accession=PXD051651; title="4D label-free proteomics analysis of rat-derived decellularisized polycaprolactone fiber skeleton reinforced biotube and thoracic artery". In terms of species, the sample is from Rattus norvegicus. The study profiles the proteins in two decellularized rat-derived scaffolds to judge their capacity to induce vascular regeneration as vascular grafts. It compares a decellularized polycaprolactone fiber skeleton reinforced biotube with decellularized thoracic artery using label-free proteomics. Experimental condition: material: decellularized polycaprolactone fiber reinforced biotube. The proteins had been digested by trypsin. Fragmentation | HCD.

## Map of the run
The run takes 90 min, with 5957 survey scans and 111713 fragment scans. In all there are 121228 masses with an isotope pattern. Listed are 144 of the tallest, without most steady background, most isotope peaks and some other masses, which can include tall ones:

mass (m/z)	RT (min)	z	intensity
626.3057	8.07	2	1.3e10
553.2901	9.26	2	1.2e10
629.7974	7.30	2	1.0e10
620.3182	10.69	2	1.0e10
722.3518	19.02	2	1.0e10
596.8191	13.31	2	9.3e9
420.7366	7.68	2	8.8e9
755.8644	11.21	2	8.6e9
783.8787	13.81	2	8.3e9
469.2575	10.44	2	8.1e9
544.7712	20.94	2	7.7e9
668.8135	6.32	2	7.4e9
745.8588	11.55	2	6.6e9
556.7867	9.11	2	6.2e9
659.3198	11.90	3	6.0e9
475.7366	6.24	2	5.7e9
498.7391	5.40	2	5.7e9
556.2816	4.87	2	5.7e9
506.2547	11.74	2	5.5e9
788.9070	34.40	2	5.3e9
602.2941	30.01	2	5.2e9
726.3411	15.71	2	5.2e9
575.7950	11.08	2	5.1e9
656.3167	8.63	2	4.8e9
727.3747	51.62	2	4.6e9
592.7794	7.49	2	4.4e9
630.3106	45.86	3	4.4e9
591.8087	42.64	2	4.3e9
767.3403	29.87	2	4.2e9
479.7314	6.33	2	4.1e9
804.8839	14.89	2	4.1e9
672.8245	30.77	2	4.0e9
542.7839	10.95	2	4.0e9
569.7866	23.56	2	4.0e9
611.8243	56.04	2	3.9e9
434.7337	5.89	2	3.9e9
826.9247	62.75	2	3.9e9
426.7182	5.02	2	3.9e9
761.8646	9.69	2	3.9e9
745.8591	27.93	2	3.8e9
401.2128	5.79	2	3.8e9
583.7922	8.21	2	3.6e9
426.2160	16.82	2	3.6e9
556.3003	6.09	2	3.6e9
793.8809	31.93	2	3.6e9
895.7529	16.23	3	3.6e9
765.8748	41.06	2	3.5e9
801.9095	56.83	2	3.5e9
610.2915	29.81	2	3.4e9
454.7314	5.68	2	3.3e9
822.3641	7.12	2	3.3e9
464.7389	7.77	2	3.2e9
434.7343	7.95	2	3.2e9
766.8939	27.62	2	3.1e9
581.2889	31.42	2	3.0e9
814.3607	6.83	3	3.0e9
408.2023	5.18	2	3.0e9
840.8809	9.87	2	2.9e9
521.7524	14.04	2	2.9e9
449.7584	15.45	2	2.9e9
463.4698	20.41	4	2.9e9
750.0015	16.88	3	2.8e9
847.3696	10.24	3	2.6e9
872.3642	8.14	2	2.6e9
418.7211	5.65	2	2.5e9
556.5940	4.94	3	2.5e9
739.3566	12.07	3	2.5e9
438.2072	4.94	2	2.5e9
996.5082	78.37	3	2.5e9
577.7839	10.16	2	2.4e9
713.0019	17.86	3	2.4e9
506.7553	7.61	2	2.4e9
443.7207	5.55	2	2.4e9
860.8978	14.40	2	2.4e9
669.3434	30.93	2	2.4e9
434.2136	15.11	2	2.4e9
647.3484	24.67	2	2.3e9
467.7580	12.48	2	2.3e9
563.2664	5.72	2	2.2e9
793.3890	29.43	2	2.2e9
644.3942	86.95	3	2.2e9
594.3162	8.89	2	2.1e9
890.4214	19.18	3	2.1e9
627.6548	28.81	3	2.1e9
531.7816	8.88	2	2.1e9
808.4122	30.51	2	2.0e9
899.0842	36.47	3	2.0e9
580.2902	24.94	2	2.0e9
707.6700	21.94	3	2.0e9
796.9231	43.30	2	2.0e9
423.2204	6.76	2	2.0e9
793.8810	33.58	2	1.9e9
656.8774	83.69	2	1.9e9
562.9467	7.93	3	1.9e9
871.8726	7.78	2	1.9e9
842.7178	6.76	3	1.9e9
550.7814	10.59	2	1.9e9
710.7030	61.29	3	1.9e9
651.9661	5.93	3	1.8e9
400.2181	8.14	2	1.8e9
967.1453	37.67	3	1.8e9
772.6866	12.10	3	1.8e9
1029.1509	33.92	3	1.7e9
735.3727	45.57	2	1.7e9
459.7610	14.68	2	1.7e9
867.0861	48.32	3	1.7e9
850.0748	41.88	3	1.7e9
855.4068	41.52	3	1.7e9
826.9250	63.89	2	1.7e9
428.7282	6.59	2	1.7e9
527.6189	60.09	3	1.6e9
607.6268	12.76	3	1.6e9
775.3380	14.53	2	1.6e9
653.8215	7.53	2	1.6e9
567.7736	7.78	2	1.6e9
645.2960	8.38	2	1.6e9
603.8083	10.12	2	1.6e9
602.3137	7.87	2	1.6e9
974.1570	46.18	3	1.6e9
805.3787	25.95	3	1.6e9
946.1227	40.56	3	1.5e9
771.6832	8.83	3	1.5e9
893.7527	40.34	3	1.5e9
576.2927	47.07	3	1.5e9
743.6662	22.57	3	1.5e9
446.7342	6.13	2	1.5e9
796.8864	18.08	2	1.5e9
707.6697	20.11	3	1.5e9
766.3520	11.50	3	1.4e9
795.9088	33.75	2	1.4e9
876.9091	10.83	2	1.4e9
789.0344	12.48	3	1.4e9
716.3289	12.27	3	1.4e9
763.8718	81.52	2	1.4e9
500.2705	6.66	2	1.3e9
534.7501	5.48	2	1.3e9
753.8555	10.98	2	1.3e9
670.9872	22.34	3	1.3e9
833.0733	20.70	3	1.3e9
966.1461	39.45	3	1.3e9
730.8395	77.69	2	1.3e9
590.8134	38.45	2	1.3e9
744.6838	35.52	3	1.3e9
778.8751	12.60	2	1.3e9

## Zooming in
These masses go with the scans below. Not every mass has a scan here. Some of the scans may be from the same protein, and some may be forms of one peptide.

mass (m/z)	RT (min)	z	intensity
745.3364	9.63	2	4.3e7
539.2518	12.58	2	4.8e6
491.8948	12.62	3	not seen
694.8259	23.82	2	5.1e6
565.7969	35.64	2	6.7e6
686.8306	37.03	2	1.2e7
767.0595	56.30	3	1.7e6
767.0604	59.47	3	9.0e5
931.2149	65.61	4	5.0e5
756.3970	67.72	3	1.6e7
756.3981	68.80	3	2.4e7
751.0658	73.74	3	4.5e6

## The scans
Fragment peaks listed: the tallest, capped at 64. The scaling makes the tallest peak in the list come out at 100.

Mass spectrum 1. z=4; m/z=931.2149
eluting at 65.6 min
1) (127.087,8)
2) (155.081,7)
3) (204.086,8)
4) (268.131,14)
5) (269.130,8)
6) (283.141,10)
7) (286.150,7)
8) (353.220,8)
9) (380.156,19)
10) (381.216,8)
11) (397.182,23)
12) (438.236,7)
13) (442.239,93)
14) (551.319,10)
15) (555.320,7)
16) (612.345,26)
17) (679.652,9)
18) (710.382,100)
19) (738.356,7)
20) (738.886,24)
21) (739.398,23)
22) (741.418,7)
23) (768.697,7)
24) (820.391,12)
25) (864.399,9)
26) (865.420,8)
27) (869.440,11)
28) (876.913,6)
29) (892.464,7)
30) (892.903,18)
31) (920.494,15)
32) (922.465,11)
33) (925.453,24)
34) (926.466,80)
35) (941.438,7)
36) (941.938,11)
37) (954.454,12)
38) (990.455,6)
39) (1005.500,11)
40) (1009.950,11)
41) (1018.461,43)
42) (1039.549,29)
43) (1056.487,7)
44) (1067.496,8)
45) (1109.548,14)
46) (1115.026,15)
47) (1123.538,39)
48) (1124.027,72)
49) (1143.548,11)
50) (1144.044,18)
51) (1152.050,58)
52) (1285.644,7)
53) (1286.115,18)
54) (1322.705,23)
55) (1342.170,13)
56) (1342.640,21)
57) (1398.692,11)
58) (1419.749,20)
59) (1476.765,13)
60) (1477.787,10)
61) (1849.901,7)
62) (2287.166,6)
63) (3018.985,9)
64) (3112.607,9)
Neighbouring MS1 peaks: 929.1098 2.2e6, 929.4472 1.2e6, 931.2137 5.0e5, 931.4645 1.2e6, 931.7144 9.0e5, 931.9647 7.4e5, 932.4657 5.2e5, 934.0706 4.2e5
Proposed sequence: GGPGQPGFEGEQGTRGSQGPPGPIGPP(+15.99)GLIGEQGIP(+15.99)GPR - less likely, 35%
Fragment annotation: [(442.239, "y(4)"), (555.320, "y(5)"), (612.345, "y(6)"), (869.440, "y(8)"), (926.466, "y(9)"), (1039.549, "y(10)"), (1322.705, "y(13)"), (1419.749, "y(14)"), (710.382, "y(14)²⁺"), (1476.765, "y(15)"), (738.886, "y(15)²⁺"), (269.130, "b(4)"), (397.182, "b(5)"), (864.399, "b(18)²⁺"), (892.903, "b(19)²⁺"), (941.438, "b(20)²⁺"), (1018.461, "b(22)²⁺"), (1123.538, "b(24)²⁺"), (1152.050, "b(25)²⁺"), (1342.170, "b(29)²⁺"), (1398.692, "b(30)²⁺"), (380.156, "b(5)-NH3"), (1009.950, "b(22)-NH3²⁺"), (1115.026, "b(24)-NH3²⁺"), (1143.548, "b(25)-NH3²⁺"), (127.087, "GP-CO internal"), (155.081, "GP internal"), (268.131, "GPP(+15.99) internal"), (283.141, "PGQ internal"), (551.319, "PP(+15.99)GLIG internal"), (941.938, "b(20)²⁺ iso1"), (1144.044, "b(25)-NH3²⁺ iso1")]

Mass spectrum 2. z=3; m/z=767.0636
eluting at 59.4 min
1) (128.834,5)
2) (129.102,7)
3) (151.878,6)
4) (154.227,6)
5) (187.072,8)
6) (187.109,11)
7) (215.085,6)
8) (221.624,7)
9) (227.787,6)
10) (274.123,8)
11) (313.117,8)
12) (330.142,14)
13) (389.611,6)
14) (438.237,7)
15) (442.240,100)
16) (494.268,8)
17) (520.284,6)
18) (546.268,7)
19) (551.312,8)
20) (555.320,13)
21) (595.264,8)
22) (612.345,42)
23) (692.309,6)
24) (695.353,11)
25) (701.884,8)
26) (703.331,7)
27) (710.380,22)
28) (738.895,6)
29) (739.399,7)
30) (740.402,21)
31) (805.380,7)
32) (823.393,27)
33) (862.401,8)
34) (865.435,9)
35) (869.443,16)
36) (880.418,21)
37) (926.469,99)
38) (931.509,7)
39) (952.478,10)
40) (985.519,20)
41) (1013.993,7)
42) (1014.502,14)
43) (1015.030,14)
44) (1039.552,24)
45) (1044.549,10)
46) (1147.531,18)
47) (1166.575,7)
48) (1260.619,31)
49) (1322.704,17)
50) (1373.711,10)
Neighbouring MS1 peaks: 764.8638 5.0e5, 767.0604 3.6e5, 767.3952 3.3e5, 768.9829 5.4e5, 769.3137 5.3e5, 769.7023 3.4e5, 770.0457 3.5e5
Proposed sequence: GSQGPP(+15.99)GP(+15.99)IGPP(+15.99)GLIGEQGIP(+15.99)GPR - less likely, 35% / GSQGP(+15.99)P(+15.99)GPIGPP(+15.99)GLIGEQGIP(+15.99)GPR - less likely, 30%
Fragment annotation (best match): [(442.240, "y(4)"), (221.624, "y(4)²⁺"), (555.320, "y(5)"), (612.345, "y(6)"), (740.402, "y(7)"), (869.443, "y(8)"), (926.469, "y(9)"), (1039.552, "y(10)"), (520.284, "y(10)²⁺"), (1322.704, "y(13)"), (710.380, "y(14)²⁺"), (738.895, "y(15)²⁺"), (985.519, "y(20)²⁺"), (330.142, "b(4)"), (823.393, "b(9)"), (880.418, "b(10)"), (1147.531, "b(13)"), (1260.619, "b(14)"), (1373.711, "b(15)"), (313.117, "b(4)-NH3"), (805.380, "b(9)-H2O"), (862.401, "b(10)-H2O"), (187.072, "GE internal"), (739.399, "y(15)²⁺ iso1")]

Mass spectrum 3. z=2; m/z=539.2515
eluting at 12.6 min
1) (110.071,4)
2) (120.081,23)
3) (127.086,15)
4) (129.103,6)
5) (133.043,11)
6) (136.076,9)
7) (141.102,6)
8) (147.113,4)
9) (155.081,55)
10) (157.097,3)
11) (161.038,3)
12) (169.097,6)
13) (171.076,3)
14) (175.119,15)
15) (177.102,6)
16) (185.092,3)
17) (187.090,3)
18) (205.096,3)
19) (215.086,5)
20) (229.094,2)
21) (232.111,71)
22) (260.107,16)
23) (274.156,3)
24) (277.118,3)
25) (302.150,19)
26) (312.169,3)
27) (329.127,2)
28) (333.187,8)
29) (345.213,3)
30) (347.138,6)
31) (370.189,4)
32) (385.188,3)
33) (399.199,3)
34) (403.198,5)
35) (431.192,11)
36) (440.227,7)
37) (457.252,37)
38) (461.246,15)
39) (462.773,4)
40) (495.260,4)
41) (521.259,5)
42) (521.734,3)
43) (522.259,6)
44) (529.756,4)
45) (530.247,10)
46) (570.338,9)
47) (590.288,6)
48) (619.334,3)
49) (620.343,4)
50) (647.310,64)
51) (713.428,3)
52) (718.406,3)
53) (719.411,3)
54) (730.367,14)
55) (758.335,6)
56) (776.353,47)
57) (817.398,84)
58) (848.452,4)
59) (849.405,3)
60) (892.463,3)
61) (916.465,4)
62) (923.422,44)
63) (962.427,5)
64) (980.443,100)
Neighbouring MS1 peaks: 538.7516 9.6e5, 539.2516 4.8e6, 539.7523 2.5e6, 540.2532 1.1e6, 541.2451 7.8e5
Proposed sequence: PGFEGEQGTR - almost certain, 99%
Fragment annotation: [(175.119, "y(1)"), (333.187, "y(3)"), (461.246, "y(4)"), (590.288, "y(5)"), (647.310, "y(6)"), (776.353, "y(7)"), (923.422, "y(8)"), (980.443, "y(9)"), (155.081, "b(2)"), (302.150, "b(3)"), (431.192, "b(4)"), (758.335, "y(7)-H2O"), (962.427, "y(9)-H2O"), (127.086, "a(2)"), (274.156, "a(3)"), (403.198, "a(4)"), (530.247, "precursor-H2O²⁺"), (177.102, "GF-CO internal"), (205.096, "GF internal"), (277.118, "FE internal"), (120.081, "imm(F)")]

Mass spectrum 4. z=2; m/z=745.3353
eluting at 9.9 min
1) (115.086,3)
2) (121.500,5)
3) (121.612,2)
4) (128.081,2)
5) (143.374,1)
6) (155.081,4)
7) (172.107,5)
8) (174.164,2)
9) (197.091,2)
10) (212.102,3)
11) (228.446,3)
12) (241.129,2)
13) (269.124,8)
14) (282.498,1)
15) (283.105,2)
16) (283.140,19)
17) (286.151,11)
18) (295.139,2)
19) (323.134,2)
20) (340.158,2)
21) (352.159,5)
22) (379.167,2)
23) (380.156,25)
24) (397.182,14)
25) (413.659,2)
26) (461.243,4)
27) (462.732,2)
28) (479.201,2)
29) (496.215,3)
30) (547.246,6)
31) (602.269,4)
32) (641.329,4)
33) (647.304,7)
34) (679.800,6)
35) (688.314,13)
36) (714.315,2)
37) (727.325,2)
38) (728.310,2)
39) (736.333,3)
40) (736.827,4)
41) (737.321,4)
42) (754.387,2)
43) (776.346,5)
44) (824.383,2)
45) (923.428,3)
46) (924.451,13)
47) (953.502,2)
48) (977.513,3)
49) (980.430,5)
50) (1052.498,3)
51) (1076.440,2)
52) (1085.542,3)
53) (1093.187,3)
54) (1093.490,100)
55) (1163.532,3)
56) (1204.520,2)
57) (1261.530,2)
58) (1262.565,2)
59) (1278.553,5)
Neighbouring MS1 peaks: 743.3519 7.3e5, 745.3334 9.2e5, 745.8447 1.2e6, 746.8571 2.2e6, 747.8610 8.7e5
Relative to scan 3, the neutral mass is about 412.17 Da heavier. Recurring here: scan 3's y(4), y(6), y(7), y(8) and y(9). Moved by the same mass: scan 3's b(3) to 714.315 (b(8) here).
Proposed sequence: GGPGQP(+15.99)GFEGEQGTR - highly likely, 90%
Fragment annotation: [(461.243, "y(4)"), (647.304, "y(6)"), (776.346, "y(7)"), (923.428, "y(8)"), (980.430, "y(9)"), (1093.490, "y(10)"), (547.246, "y(10)²⁺"), (1278.553, "y(12)"), (688.314, "y(13)²⁺"), (212.102, "b(3)"), (269.124, "b(4)"), (397.182, "b(5)"), (714.315, "b(8)"), (1076.440, "y(10)-NH3"), (1204.520, "y(11)-NH3"), (602.269, "y(11)-H2O²⁺"), (1261.530, "y(12)-NH3"), (679.800, "y(13)-NH3²⁺"), (379.167, "b(5)-H2O"), (380.156, "b(5)-NH3"), (241.129, "a(4)"), (736.333, "precursor-H2O²⁺"), (736.827, "precursor-NH3²⁺"), (155.081, "GP internal"), (283.140, "PGQ internal"), (340.158, "GPGQ internal")]

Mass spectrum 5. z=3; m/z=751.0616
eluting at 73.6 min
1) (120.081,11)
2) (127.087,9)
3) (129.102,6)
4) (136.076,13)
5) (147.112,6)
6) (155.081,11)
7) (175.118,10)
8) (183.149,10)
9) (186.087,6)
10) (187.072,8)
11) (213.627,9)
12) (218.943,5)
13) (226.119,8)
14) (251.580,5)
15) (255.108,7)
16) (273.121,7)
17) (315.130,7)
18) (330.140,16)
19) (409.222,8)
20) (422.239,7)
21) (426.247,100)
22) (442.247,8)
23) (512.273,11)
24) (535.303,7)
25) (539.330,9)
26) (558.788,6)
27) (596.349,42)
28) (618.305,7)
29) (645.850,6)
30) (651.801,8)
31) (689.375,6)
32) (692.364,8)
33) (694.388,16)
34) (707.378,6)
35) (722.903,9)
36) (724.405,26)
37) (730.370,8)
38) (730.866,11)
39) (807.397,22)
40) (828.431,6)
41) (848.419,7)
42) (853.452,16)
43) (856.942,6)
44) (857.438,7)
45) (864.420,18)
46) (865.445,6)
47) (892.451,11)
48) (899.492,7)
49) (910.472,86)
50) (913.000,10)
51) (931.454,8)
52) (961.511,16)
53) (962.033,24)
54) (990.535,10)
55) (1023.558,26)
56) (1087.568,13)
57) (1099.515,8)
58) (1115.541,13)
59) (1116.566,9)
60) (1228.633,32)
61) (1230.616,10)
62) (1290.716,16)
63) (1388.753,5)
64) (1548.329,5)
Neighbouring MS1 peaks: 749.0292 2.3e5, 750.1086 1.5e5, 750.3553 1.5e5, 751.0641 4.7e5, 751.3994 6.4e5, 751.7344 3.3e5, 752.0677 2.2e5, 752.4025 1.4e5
Proposed sequence: GSQGPP(+15.99)GPIGPPGLIGEQGIPGPR - more likely than not, 65%
Fragment annotation: [(175.118, "y(1)"), (426.247, "y(4)"), (213.627, "y(4)²⁺"), (539.330, "y(5)"), (596.349, "y(6)"), (724.405, "y(7)"), (853.452, "y(8)"), (910.472, "y(9)"), (1023.558, "y(10)"), (1290.716, "y(13)"), (694.388, "y(14)²⁺"), (722.903, "y(15)²⁺"), (913.000, "y(19)²⁺"), (273.121, "b(3)"), (330.140, "b(4)"), (807.397, "b(9)"), (864.420, "b(10)"), (1115.541, "b(13)"), (1228.633, "b(14)"), (409.222, "y(4)-NH3"), (707.378, "y(7)-NH3"), (892.451, "y(9)-H2O"), (255.108, "b(3)-H2O"), (127.087, "GP-CO internal"), (155.081, "GP internal"), (186.087, "QG internal"), (187.072, "GE internal"), (315.130, "GEQ internal")]

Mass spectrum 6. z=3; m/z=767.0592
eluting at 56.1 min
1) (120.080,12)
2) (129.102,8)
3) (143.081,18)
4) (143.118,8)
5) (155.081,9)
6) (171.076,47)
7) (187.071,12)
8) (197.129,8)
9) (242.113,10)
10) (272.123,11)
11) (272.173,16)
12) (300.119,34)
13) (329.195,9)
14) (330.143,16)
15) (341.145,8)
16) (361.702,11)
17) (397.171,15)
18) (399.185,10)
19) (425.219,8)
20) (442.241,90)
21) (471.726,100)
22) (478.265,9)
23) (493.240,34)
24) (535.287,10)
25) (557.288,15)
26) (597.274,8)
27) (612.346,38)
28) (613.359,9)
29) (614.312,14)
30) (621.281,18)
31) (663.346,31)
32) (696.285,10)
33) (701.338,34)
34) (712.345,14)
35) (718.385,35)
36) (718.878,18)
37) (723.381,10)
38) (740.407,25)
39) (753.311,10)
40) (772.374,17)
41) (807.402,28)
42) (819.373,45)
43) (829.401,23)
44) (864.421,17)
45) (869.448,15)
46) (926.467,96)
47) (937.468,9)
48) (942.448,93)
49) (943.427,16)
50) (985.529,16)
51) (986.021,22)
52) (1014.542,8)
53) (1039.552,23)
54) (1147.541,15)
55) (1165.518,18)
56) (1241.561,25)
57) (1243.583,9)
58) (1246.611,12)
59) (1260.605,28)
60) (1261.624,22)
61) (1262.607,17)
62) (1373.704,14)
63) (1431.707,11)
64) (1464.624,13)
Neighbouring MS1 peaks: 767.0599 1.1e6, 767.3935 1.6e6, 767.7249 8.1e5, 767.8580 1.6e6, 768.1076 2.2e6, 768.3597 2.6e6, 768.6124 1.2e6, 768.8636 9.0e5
Proposed sequence: GSQGPP(+15.99)GPIGP(+15.99)P(+15.99)GLIGEQGIP(+15.99)GPR - more likely than not, 70%
Fragment annotation: [(272.173, "y(2)"), (329.195, "y(3)"), (442.241, "y(4)"), (612.346, "y(6)"), (740.407, "y(7)"), (869.448, "y(8)"), (926.467, "y(9)"), (1039.552, "y(10)"), (718.385, "y(14)²⁺"), (985.529, "y(20)²⁺"), (330.143, "b(4)"), (597.274, "b(7)"), (807.402, "b(9)"), (864.421, "b(10)"), (1147.541, "b(13)"), (1260.605, "b(14)"), (1373.704, "b(15)"), (425.219, "y(4)-NH3"), (723.381, "y(7)-NH3"), (1243.583, "b(14)-NH3"), (341.145, "GP(+15.99)P(+15.99)G internal"), (478.265, "PP(+15.99)GPI internal"), (535.287, "PP(+15.99)GPIG internal")]

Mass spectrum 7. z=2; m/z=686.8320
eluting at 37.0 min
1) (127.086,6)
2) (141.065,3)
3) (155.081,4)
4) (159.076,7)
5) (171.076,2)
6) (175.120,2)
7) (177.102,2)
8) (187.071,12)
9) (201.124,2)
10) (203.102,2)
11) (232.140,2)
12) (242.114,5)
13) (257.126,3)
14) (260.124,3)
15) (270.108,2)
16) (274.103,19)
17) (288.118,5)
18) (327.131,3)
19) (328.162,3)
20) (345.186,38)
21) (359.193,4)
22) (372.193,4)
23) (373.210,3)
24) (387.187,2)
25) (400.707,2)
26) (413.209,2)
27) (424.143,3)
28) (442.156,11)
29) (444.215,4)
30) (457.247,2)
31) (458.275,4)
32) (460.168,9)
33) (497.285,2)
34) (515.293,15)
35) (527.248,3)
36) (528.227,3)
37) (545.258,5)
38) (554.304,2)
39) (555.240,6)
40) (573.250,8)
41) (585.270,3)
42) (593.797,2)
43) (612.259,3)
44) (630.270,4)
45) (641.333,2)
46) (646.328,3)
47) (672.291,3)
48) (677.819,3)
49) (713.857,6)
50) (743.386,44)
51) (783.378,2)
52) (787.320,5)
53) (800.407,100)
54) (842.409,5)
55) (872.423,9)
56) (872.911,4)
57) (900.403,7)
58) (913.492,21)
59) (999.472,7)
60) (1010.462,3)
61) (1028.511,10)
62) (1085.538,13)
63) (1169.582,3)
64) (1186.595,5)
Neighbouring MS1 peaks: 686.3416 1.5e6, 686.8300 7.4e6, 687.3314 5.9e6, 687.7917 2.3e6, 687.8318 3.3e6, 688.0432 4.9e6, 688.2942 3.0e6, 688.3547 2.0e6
Proposed sequence: GETGDIGPMGLP(+15.99)GR - almost certain, 99%
Fragment annotation: [(175.120, "y(1)"), (232.140, "y(2)"), (345.186, "y(3)"), (458.275, "y(4)"), (515.293, "y(5)"), (646.328, "y(6)"), (743.386, "y(7)"), (372.193, "y(7)²⁺"), (800.407, "y(8)"), (400.707, "y(8)²⁺"), (913.492, "y(9)"), (457.247, "y(9)²⁺"), (1028.511, "y(10)"), (1085.538, "y(11)"), (1186.595, "y(12)"), (593.797, "y(12)²⁺"), (187.071, "b(2)"), (288.118, "b(3)"), (460.168, "b(5)"), (573.250, "b(6)"), (630.270, "b(7)"), (328.162, "y(3)-NH3"), (783.378, "y(8)-NH3"), (270.108, "b(3)-H2O"), (327.131, "b(4)-H2O"), (442.156, "b(5)-H2O"), (555.240, "b(6)-H2O"), (612.259, "b(7)-H2O"), (1010.462, "b(11)-H2O"), (159.076, "a(2)"), (260.124, "a(3)"), (545.258, "a(6)"), (677.819, "precursor-H2O²⁺"), (127.086, "GP-CO internal"), (155.081, "GP internal"), (171.076, "P(+15.99)G internal"), (274.103, "TGD internal"), (387.187, "TGDI internal")]

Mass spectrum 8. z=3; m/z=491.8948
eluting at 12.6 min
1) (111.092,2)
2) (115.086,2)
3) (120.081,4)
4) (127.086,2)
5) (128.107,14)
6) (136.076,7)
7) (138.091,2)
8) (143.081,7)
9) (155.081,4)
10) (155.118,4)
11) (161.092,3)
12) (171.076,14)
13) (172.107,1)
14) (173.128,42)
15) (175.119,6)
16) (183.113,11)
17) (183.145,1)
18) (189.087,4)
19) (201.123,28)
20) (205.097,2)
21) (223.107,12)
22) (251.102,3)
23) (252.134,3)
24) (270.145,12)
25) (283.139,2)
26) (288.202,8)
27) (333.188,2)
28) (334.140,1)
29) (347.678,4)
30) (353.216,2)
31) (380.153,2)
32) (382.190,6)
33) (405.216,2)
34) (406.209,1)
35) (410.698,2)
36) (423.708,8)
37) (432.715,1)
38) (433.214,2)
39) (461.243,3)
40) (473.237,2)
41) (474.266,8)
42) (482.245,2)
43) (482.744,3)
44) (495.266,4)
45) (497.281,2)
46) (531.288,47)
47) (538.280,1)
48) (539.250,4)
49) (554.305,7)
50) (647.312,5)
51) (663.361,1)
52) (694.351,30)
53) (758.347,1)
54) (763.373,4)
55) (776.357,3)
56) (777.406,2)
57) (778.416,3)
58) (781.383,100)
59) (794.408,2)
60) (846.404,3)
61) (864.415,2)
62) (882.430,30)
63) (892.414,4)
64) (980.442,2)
Compared with scan 4, the neutral mass is about 15.99 Da lighter. Shared peaks include that scan's y(4), y(6), y(7) and y(9). Shifted by that mass, divided by the ion's charge: scan 4's y(10)²⁺ to 539.250.
Proposed sequence: GGPGQPGFEGEQGTR - highly likely, 90%
Fragment annotation: [(175.119, "y(1)"), (333.188, "y(3)"), (461.243, "y(4)"), (647.312, "y(6)"), (776.357, "y(7)"), (980.442, "y(9)"), (539.250, "y(10)²⁺"), (758.347, "y(7)-H2O"), (380.153, "b(5)-NH3"), (120.081, "imm(F)")]

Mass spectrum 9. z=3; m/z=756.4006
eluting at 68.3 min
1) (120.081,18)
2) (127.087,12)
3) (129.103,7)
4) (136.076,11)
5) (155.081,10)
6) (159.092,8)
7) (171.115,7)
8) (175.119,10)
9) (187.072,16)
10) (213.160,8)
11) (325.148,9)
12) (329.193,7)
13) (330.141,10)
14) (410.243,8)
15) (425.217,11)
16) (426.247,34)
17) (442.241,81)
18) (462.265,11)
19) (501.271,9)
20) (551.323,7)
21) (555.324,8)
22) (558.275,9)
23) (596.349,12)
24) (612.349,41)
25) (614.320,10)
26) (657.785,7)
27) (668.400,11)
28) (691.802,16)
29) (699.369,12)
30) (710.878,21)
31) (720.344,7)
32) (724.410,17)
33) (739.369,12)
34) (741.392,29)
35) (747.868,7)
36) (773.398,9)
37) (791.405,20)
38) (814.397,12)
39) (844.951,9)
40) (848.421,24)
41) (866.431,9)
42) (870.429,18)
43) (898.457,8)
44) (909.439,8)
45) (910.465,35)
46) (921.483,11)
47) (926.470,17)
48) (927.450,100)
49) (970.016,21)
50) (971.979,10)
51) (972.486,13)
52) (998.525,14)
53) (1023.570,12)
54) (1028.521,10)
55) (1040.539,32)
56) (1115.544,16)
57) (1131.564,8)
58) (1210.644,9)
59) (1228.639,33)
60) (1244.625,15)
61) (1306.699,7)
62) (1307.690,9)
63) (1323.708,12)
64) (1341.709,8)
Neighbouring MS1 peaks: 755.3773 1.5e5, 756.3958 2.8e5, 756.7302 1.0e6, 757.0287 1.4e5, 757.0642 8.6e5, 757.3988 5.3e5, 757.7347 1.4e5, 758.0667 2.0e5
Proposed sequence: GSQGPPGPIGPP(+15.99)GLIGEQGIP(+15.99)GPR - about even, 60% / GSQGPPGPIGP(+15.99)PGLIGEQGIP(+15.99)GPR - less likely, 10%
Fragment annotation (best match): [(175.119, "y(1)"), (329.193, "y(3)"), (442.241, "y(4)"), (555.324, "y(5)"), (612.349, "y(6)"), (926.470, "y(9)"), (330.141, "b(4)"), (791.405, "b(9)"), (848.421, "b(10)"), (1115.544, "b(13)"), (1228.639, "b(14)"), (1341.709, "b(15)"), (425.217, "y(4)-NH3"), (909.439, "y(9)-NH3"), (773.398, "b(9)-H2O"), (1323.708, "b(15)-H2O"), (127.087, "GP-CO internal"), (155.081, "GP internal"), (171.115, "IG internal"), (187.072, "GE internal"), (325.148, "GPP(+15.99)G internal"), (551.323, "PP(+15.99)GLIG internal")]

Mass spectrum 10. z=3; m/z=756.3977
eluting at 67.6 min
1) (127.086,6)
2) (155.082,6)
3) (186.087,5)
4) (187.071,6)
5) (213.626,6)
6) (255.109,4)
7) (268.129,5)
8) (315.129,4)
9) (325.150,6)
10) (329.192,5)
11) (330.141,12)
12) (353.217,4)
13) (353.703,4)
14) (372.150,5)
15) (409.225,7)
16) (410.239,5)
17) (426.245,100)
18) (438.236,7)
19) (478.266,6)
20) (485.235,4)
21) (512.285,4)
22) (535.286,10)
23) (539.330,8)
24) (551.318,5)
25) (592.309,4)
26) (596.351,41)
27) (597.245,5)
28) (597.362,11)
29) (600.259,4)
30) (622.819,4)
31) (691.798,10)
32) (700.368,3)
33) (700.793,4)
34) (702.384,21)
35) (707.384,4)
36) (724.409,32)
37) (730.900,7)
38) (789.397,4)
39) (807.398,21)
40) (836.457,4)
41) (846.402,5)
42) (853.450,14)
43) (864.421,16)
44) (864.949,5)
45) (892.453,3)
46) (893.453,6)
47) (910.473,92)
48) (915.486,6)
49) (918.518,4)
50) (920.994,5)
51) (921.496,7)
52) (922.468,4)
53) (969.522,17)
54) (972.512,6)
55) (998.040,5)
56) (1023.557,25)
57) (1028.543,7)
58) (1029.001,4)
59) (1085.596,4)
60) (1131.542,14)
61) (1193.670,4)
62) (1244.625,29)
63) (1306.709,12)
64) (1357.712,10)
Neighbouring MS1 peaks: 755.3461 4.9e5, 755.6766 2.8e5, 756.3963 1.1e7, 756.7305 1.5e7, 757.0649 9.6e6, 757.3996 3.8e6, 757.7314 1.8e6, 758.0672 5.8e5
Proposed sequence: GSQGPP(+15.99)GPIGPP(+15.99)GLIGEQGIPGPR - more likely than not, 65%
Fragment annotation: [(329.192, "y(3)"), (426.245, "y(4)"), (213.626, "y(4)²⁺"), (539.330, "y(5)"), (596.351, "y(6)"), (724.409, "y(7)"), (853.450, "y(8)"), (910.473, "y(9)"), (1023.557, "y(10)"), (512.285, "y(10)²⁺"), (1193.670, "y(12)"), (1306.709, "y(13)"), (702.384, "y(14)²⁺"), (730.900, "y(15)²⁺"), (920.994, "y(19)²⁺"), (969.522, "y(20)²⁺"), (998.040, "y(21)²⁺"), (330.141, "b(4)"), (807.398, "b(9)"), (864.421, "b(10)"), (1131.542, "b(13)"), (1244.625, "b(14)"), (1357.712, "b(15)"), (707.384, "y(7)-NH3"), (893.453, "y(9)-NH3"), (255.109, "b(3)-H2O"), (846.402, "b(10)-H2O"), (127.086, "GP-CO internal"), (155.082, "GP internal"), (186.087, "QG internal"), (187.071, "GE internal"), (268.129, "GPP(+15.99) internal"), (315.129, "GEQ internal"), (325.150, "GPP(+15.99)G internal"), (372.150, "GEQG internal"), (438.236, "P(+15.99)GPIG internal"), (478.266, "PP(+15.99)GPI internal"), (535.286, "PP(+15.99)GPIG internal"), (551.318, "PP(+15.99)GLIG internal"), (921.496, "y(19)²⁺ iso1")]

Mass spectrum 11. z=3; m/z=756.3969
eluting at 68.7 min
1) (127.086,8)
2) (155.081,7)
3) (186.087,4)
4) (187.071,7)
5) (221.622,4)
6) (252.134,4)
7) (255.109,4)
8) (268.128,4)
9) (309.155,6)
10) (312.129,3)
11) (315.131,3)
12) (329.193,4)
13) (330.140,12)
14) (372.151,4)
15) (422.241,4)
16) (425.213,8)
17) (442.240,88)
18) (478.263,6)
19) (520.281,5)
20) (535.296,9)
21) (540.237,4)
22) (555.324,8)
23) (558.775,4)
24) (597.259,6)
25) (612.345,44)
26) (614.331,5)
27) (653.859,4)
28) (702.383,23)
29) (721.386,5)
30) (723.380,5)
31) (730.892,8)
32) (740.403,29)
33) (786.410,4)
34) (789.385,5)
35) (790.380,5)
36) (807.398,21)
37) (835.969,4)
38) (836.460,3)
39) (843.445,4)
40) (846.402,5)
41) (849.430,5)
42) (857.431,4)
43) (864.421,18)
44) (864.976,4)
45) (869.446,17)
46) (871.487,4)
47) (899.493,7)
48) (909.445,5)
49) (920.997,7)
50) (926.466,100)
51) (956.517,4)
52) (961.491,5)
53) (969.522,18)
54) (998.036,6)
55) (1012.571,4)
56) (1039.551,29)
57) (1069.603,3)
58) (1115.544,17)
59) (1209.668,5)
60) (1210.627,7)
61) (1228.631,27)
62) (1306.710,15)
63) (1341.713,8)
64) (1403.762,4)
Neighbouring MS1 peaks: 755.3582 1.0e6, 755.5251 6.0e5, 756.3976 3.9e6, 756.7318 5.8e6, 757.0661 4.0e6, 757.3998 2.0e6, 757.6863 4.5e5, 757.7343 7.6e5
Proposed sequence: GSQGPP(+15.99)GPIGPPGLIGEQGIP(+15.99)GPR - highly likely, 85%
Fragment annotation: [(329.193, "y(3)"), (442.240, "y(4)"), (221.622, "y(4)²⁺"), (555.324, "y(5)"), (612.345, "y(6)"), (740.403, "y(7)"), (869.446, "y(8)"), (926.466, "y(9)"), (1039.551, "y(10)"), (520.281, "y(10)²⁺"), (1209.668, "y(12)"), (1306.710, "y(13)"), (653.859, "y(13)²⁺"), (1403.762, "y(14)"), (702.383, "y(14)²⁺"), (730.892, "y(15)²⁺"), (835.969, "y(17)²⁺"), (920.997, "y(19)²⁺"), (969.522, "y(20)²⁺"), (998.036, "y(21)²⁺"), (330.140, "b(4)"), (540.237, "b(6)"), (597.259, "b(7)"), (807.398, "b(9)"), (864.421, "b(10)"), (1115.544, "b(13)"), (1228.631, "b(14)"), (1341.713, "b(15)"), (425.213, "y(4)-NH3"), (723.380, "y(7)-NH3"), (909.445, "y(9)-NH3"), (255.109, "b(3)-H2O"), (312.129, "b(4)-H2O"), (789.385, "b(9)-H2O"), (790.380, "b(9)-NH3"), (846.402, "b(10)-H2O"), (1210.627, "b(14)-H2O"), (127.086, "GP-CO internal"), (155.081, "GP internal"), (186.087, "QG internal"), (187.071, "GE internal"), (252.134, "GPP internal"), (268.128, "GPP(+15.99) internal"), (309.155, "GPPG internal"), (315.131, "GEQ internal"), (372.151, "GEQG internal"), (478.263, "PP(+15.99)GPI internal")]

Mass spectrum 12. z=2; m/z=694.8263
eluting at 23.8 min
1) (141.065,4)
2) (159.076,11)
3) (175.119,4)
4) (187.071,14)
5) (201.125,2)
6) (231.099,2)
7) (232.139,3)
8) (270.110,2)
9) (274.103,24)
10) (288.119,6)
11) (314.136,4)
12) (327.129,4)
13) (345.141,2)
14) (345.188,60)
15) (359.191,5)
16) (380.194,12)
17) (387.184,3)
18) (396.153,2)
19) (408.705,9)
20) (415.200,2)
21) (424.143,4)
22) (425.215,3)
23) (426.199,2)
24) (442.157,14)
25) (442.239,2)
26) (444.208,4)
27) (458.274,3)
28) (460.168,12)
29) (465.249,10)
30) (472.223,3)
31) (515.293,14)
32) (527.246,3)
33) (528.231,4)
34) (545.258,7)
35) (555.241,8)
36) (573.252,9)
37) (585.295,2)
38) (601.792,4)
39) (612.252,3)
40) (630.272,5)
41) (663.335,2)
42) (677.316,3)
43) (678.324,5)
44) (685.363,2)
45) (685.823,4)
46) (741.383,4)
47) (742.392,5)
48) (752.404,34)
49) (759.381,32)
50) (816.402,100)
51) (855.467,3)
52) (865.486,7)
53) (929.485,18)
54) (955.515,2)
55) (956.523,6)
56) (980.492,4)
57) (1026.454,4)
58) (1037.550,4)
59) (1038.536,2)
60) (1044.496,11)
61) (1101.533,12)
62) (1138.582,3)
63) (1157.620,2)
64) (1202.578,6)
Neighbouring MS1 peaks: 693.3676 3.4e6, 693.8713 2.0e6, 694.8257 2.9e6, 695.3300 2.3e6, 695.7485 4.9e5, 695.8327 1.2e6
Relative to scan 7, the neutral mass is about 15.99 Da heavier. The peaks in common include scan 7's b(5), b(6), b(7), y(1), y(2), y(3), y(4) and y(5). Shifted by that mass, divided by the ion's charge: scan 7's y(7) to 759.381, y(7)²⁺ to 380.194, y(8) to 816.402, y(8)²⁺ to 408.705, y(9) to 929.485.
Proposed sequence: GETGDIGPM(+15.99)GLP(+15.99)GR - more likely than not, 65% / GETGDIGP(+15.99)MGLP(+15.99)GR - less likely, 25%
Fragment annotation (best match): [(175.119, "y(1)"), (232.139, "y(2)"), (345.188, "y(3)"), (458.274, "y(4)"), (515.293, "y(5)"), (759.381, "y(7)"), (380.194, "y(7)²⁺"), (816.402, "y(8)"), (408.705, "y(8)²⁺"), (929.485, "y(9)"), (465.249, "y(9)²⁺"), (1101.533, "y(11)"), (1202.578, "y(12)"), (601.792, "y(12)²⁺"), (187.071, "b(2)"), (288.119, "b(3)"), (345.141, "b(4)"), (460.168, "b(5)"), (573.252, "b(6)"), (630.272, "b(7)"), (752.404, "y(8)-CH4SO"), (865.486, "y(9)-CH4SO"), (1138.582, "y(12)-CH4SO"), (270.110, "b(3)-H2O"), (327.129, "b(4)-H2O"), (442.157, "b(5)-H2O"), (555.241, "b(6)-H2O"), (1026.454, "b(11)-H2O"), (159.076, "a(2)"), (545.258, "a(6)"), (685.823, "precursor-H2O²⁺"), (231.099, "ET internal"), (274.103, "TGD internal"), (387.184, "TGDI internal"), (415.200, "IGPM(+15.99) internal")]

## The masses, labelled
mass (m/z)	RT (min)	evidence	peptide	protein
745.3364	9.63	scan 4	GGPGQP(+15.99)GFEGEQGTR	Col6a3
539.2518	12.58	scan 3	PGFEGEQGTR	Col6a3
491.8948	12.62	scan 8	GGPGQPGFEGEQGTR	Col6a3
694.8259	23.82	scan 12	GETGDIGPM(+15.99)GLP(+15.99)GR (site uncertain)	Col6a3
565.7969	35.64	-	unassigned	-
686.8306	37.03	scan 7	GETGDIGPMGLP(+15.99)GR	Col6a3
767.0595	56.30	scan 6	GSQGPP(+15.99)GPIGP(+15.99)P(+15.99)GLIGEQGIP(+15.99)GPR (uncertain)	Col6a3, if the peptide is right
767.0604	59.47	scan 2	GSQGPP(+15.99)GP(+15.99)IGPP(+15.99)GLIGEQGIP(+15.99)GPR (only a guess)	Col6a3, if the peptide is right
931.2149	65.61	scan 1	GGPGQPGFEGEQGTRGSQGPPGPIGPP(+15.99)GLIGEQGIP(+15.99)GPR (only a guess)	Col6a3, if the peptide is right
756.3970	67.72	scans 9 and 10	GSQGPP(+15.99)GPIGPP(+15.99)GLIGEQGIPGPR (uncertain)	Col6a3, if the peptide is right
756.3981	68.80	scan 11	GSQGPP(+15.99)GPIGPPGLIGEQGIP(+15.99)GPR	Col6a3
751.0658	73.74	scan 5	GSQGPP(+15.99)GPIGPPGLIGEQGIPGPR (uncertain)	Col6a3, if the peptide is right

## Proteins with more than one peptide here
- Scans 3, 4, 7, 8, 11 and 12: 4 peptides of Collagen alpha-3(VI) chain (Col6a3, A0A8I6AHL9). These scans cover residues 2168-2181 and 2210-2248 of its 3316 residues. Scans 1, 2, 5, 6, 9 and 10 may belong here too.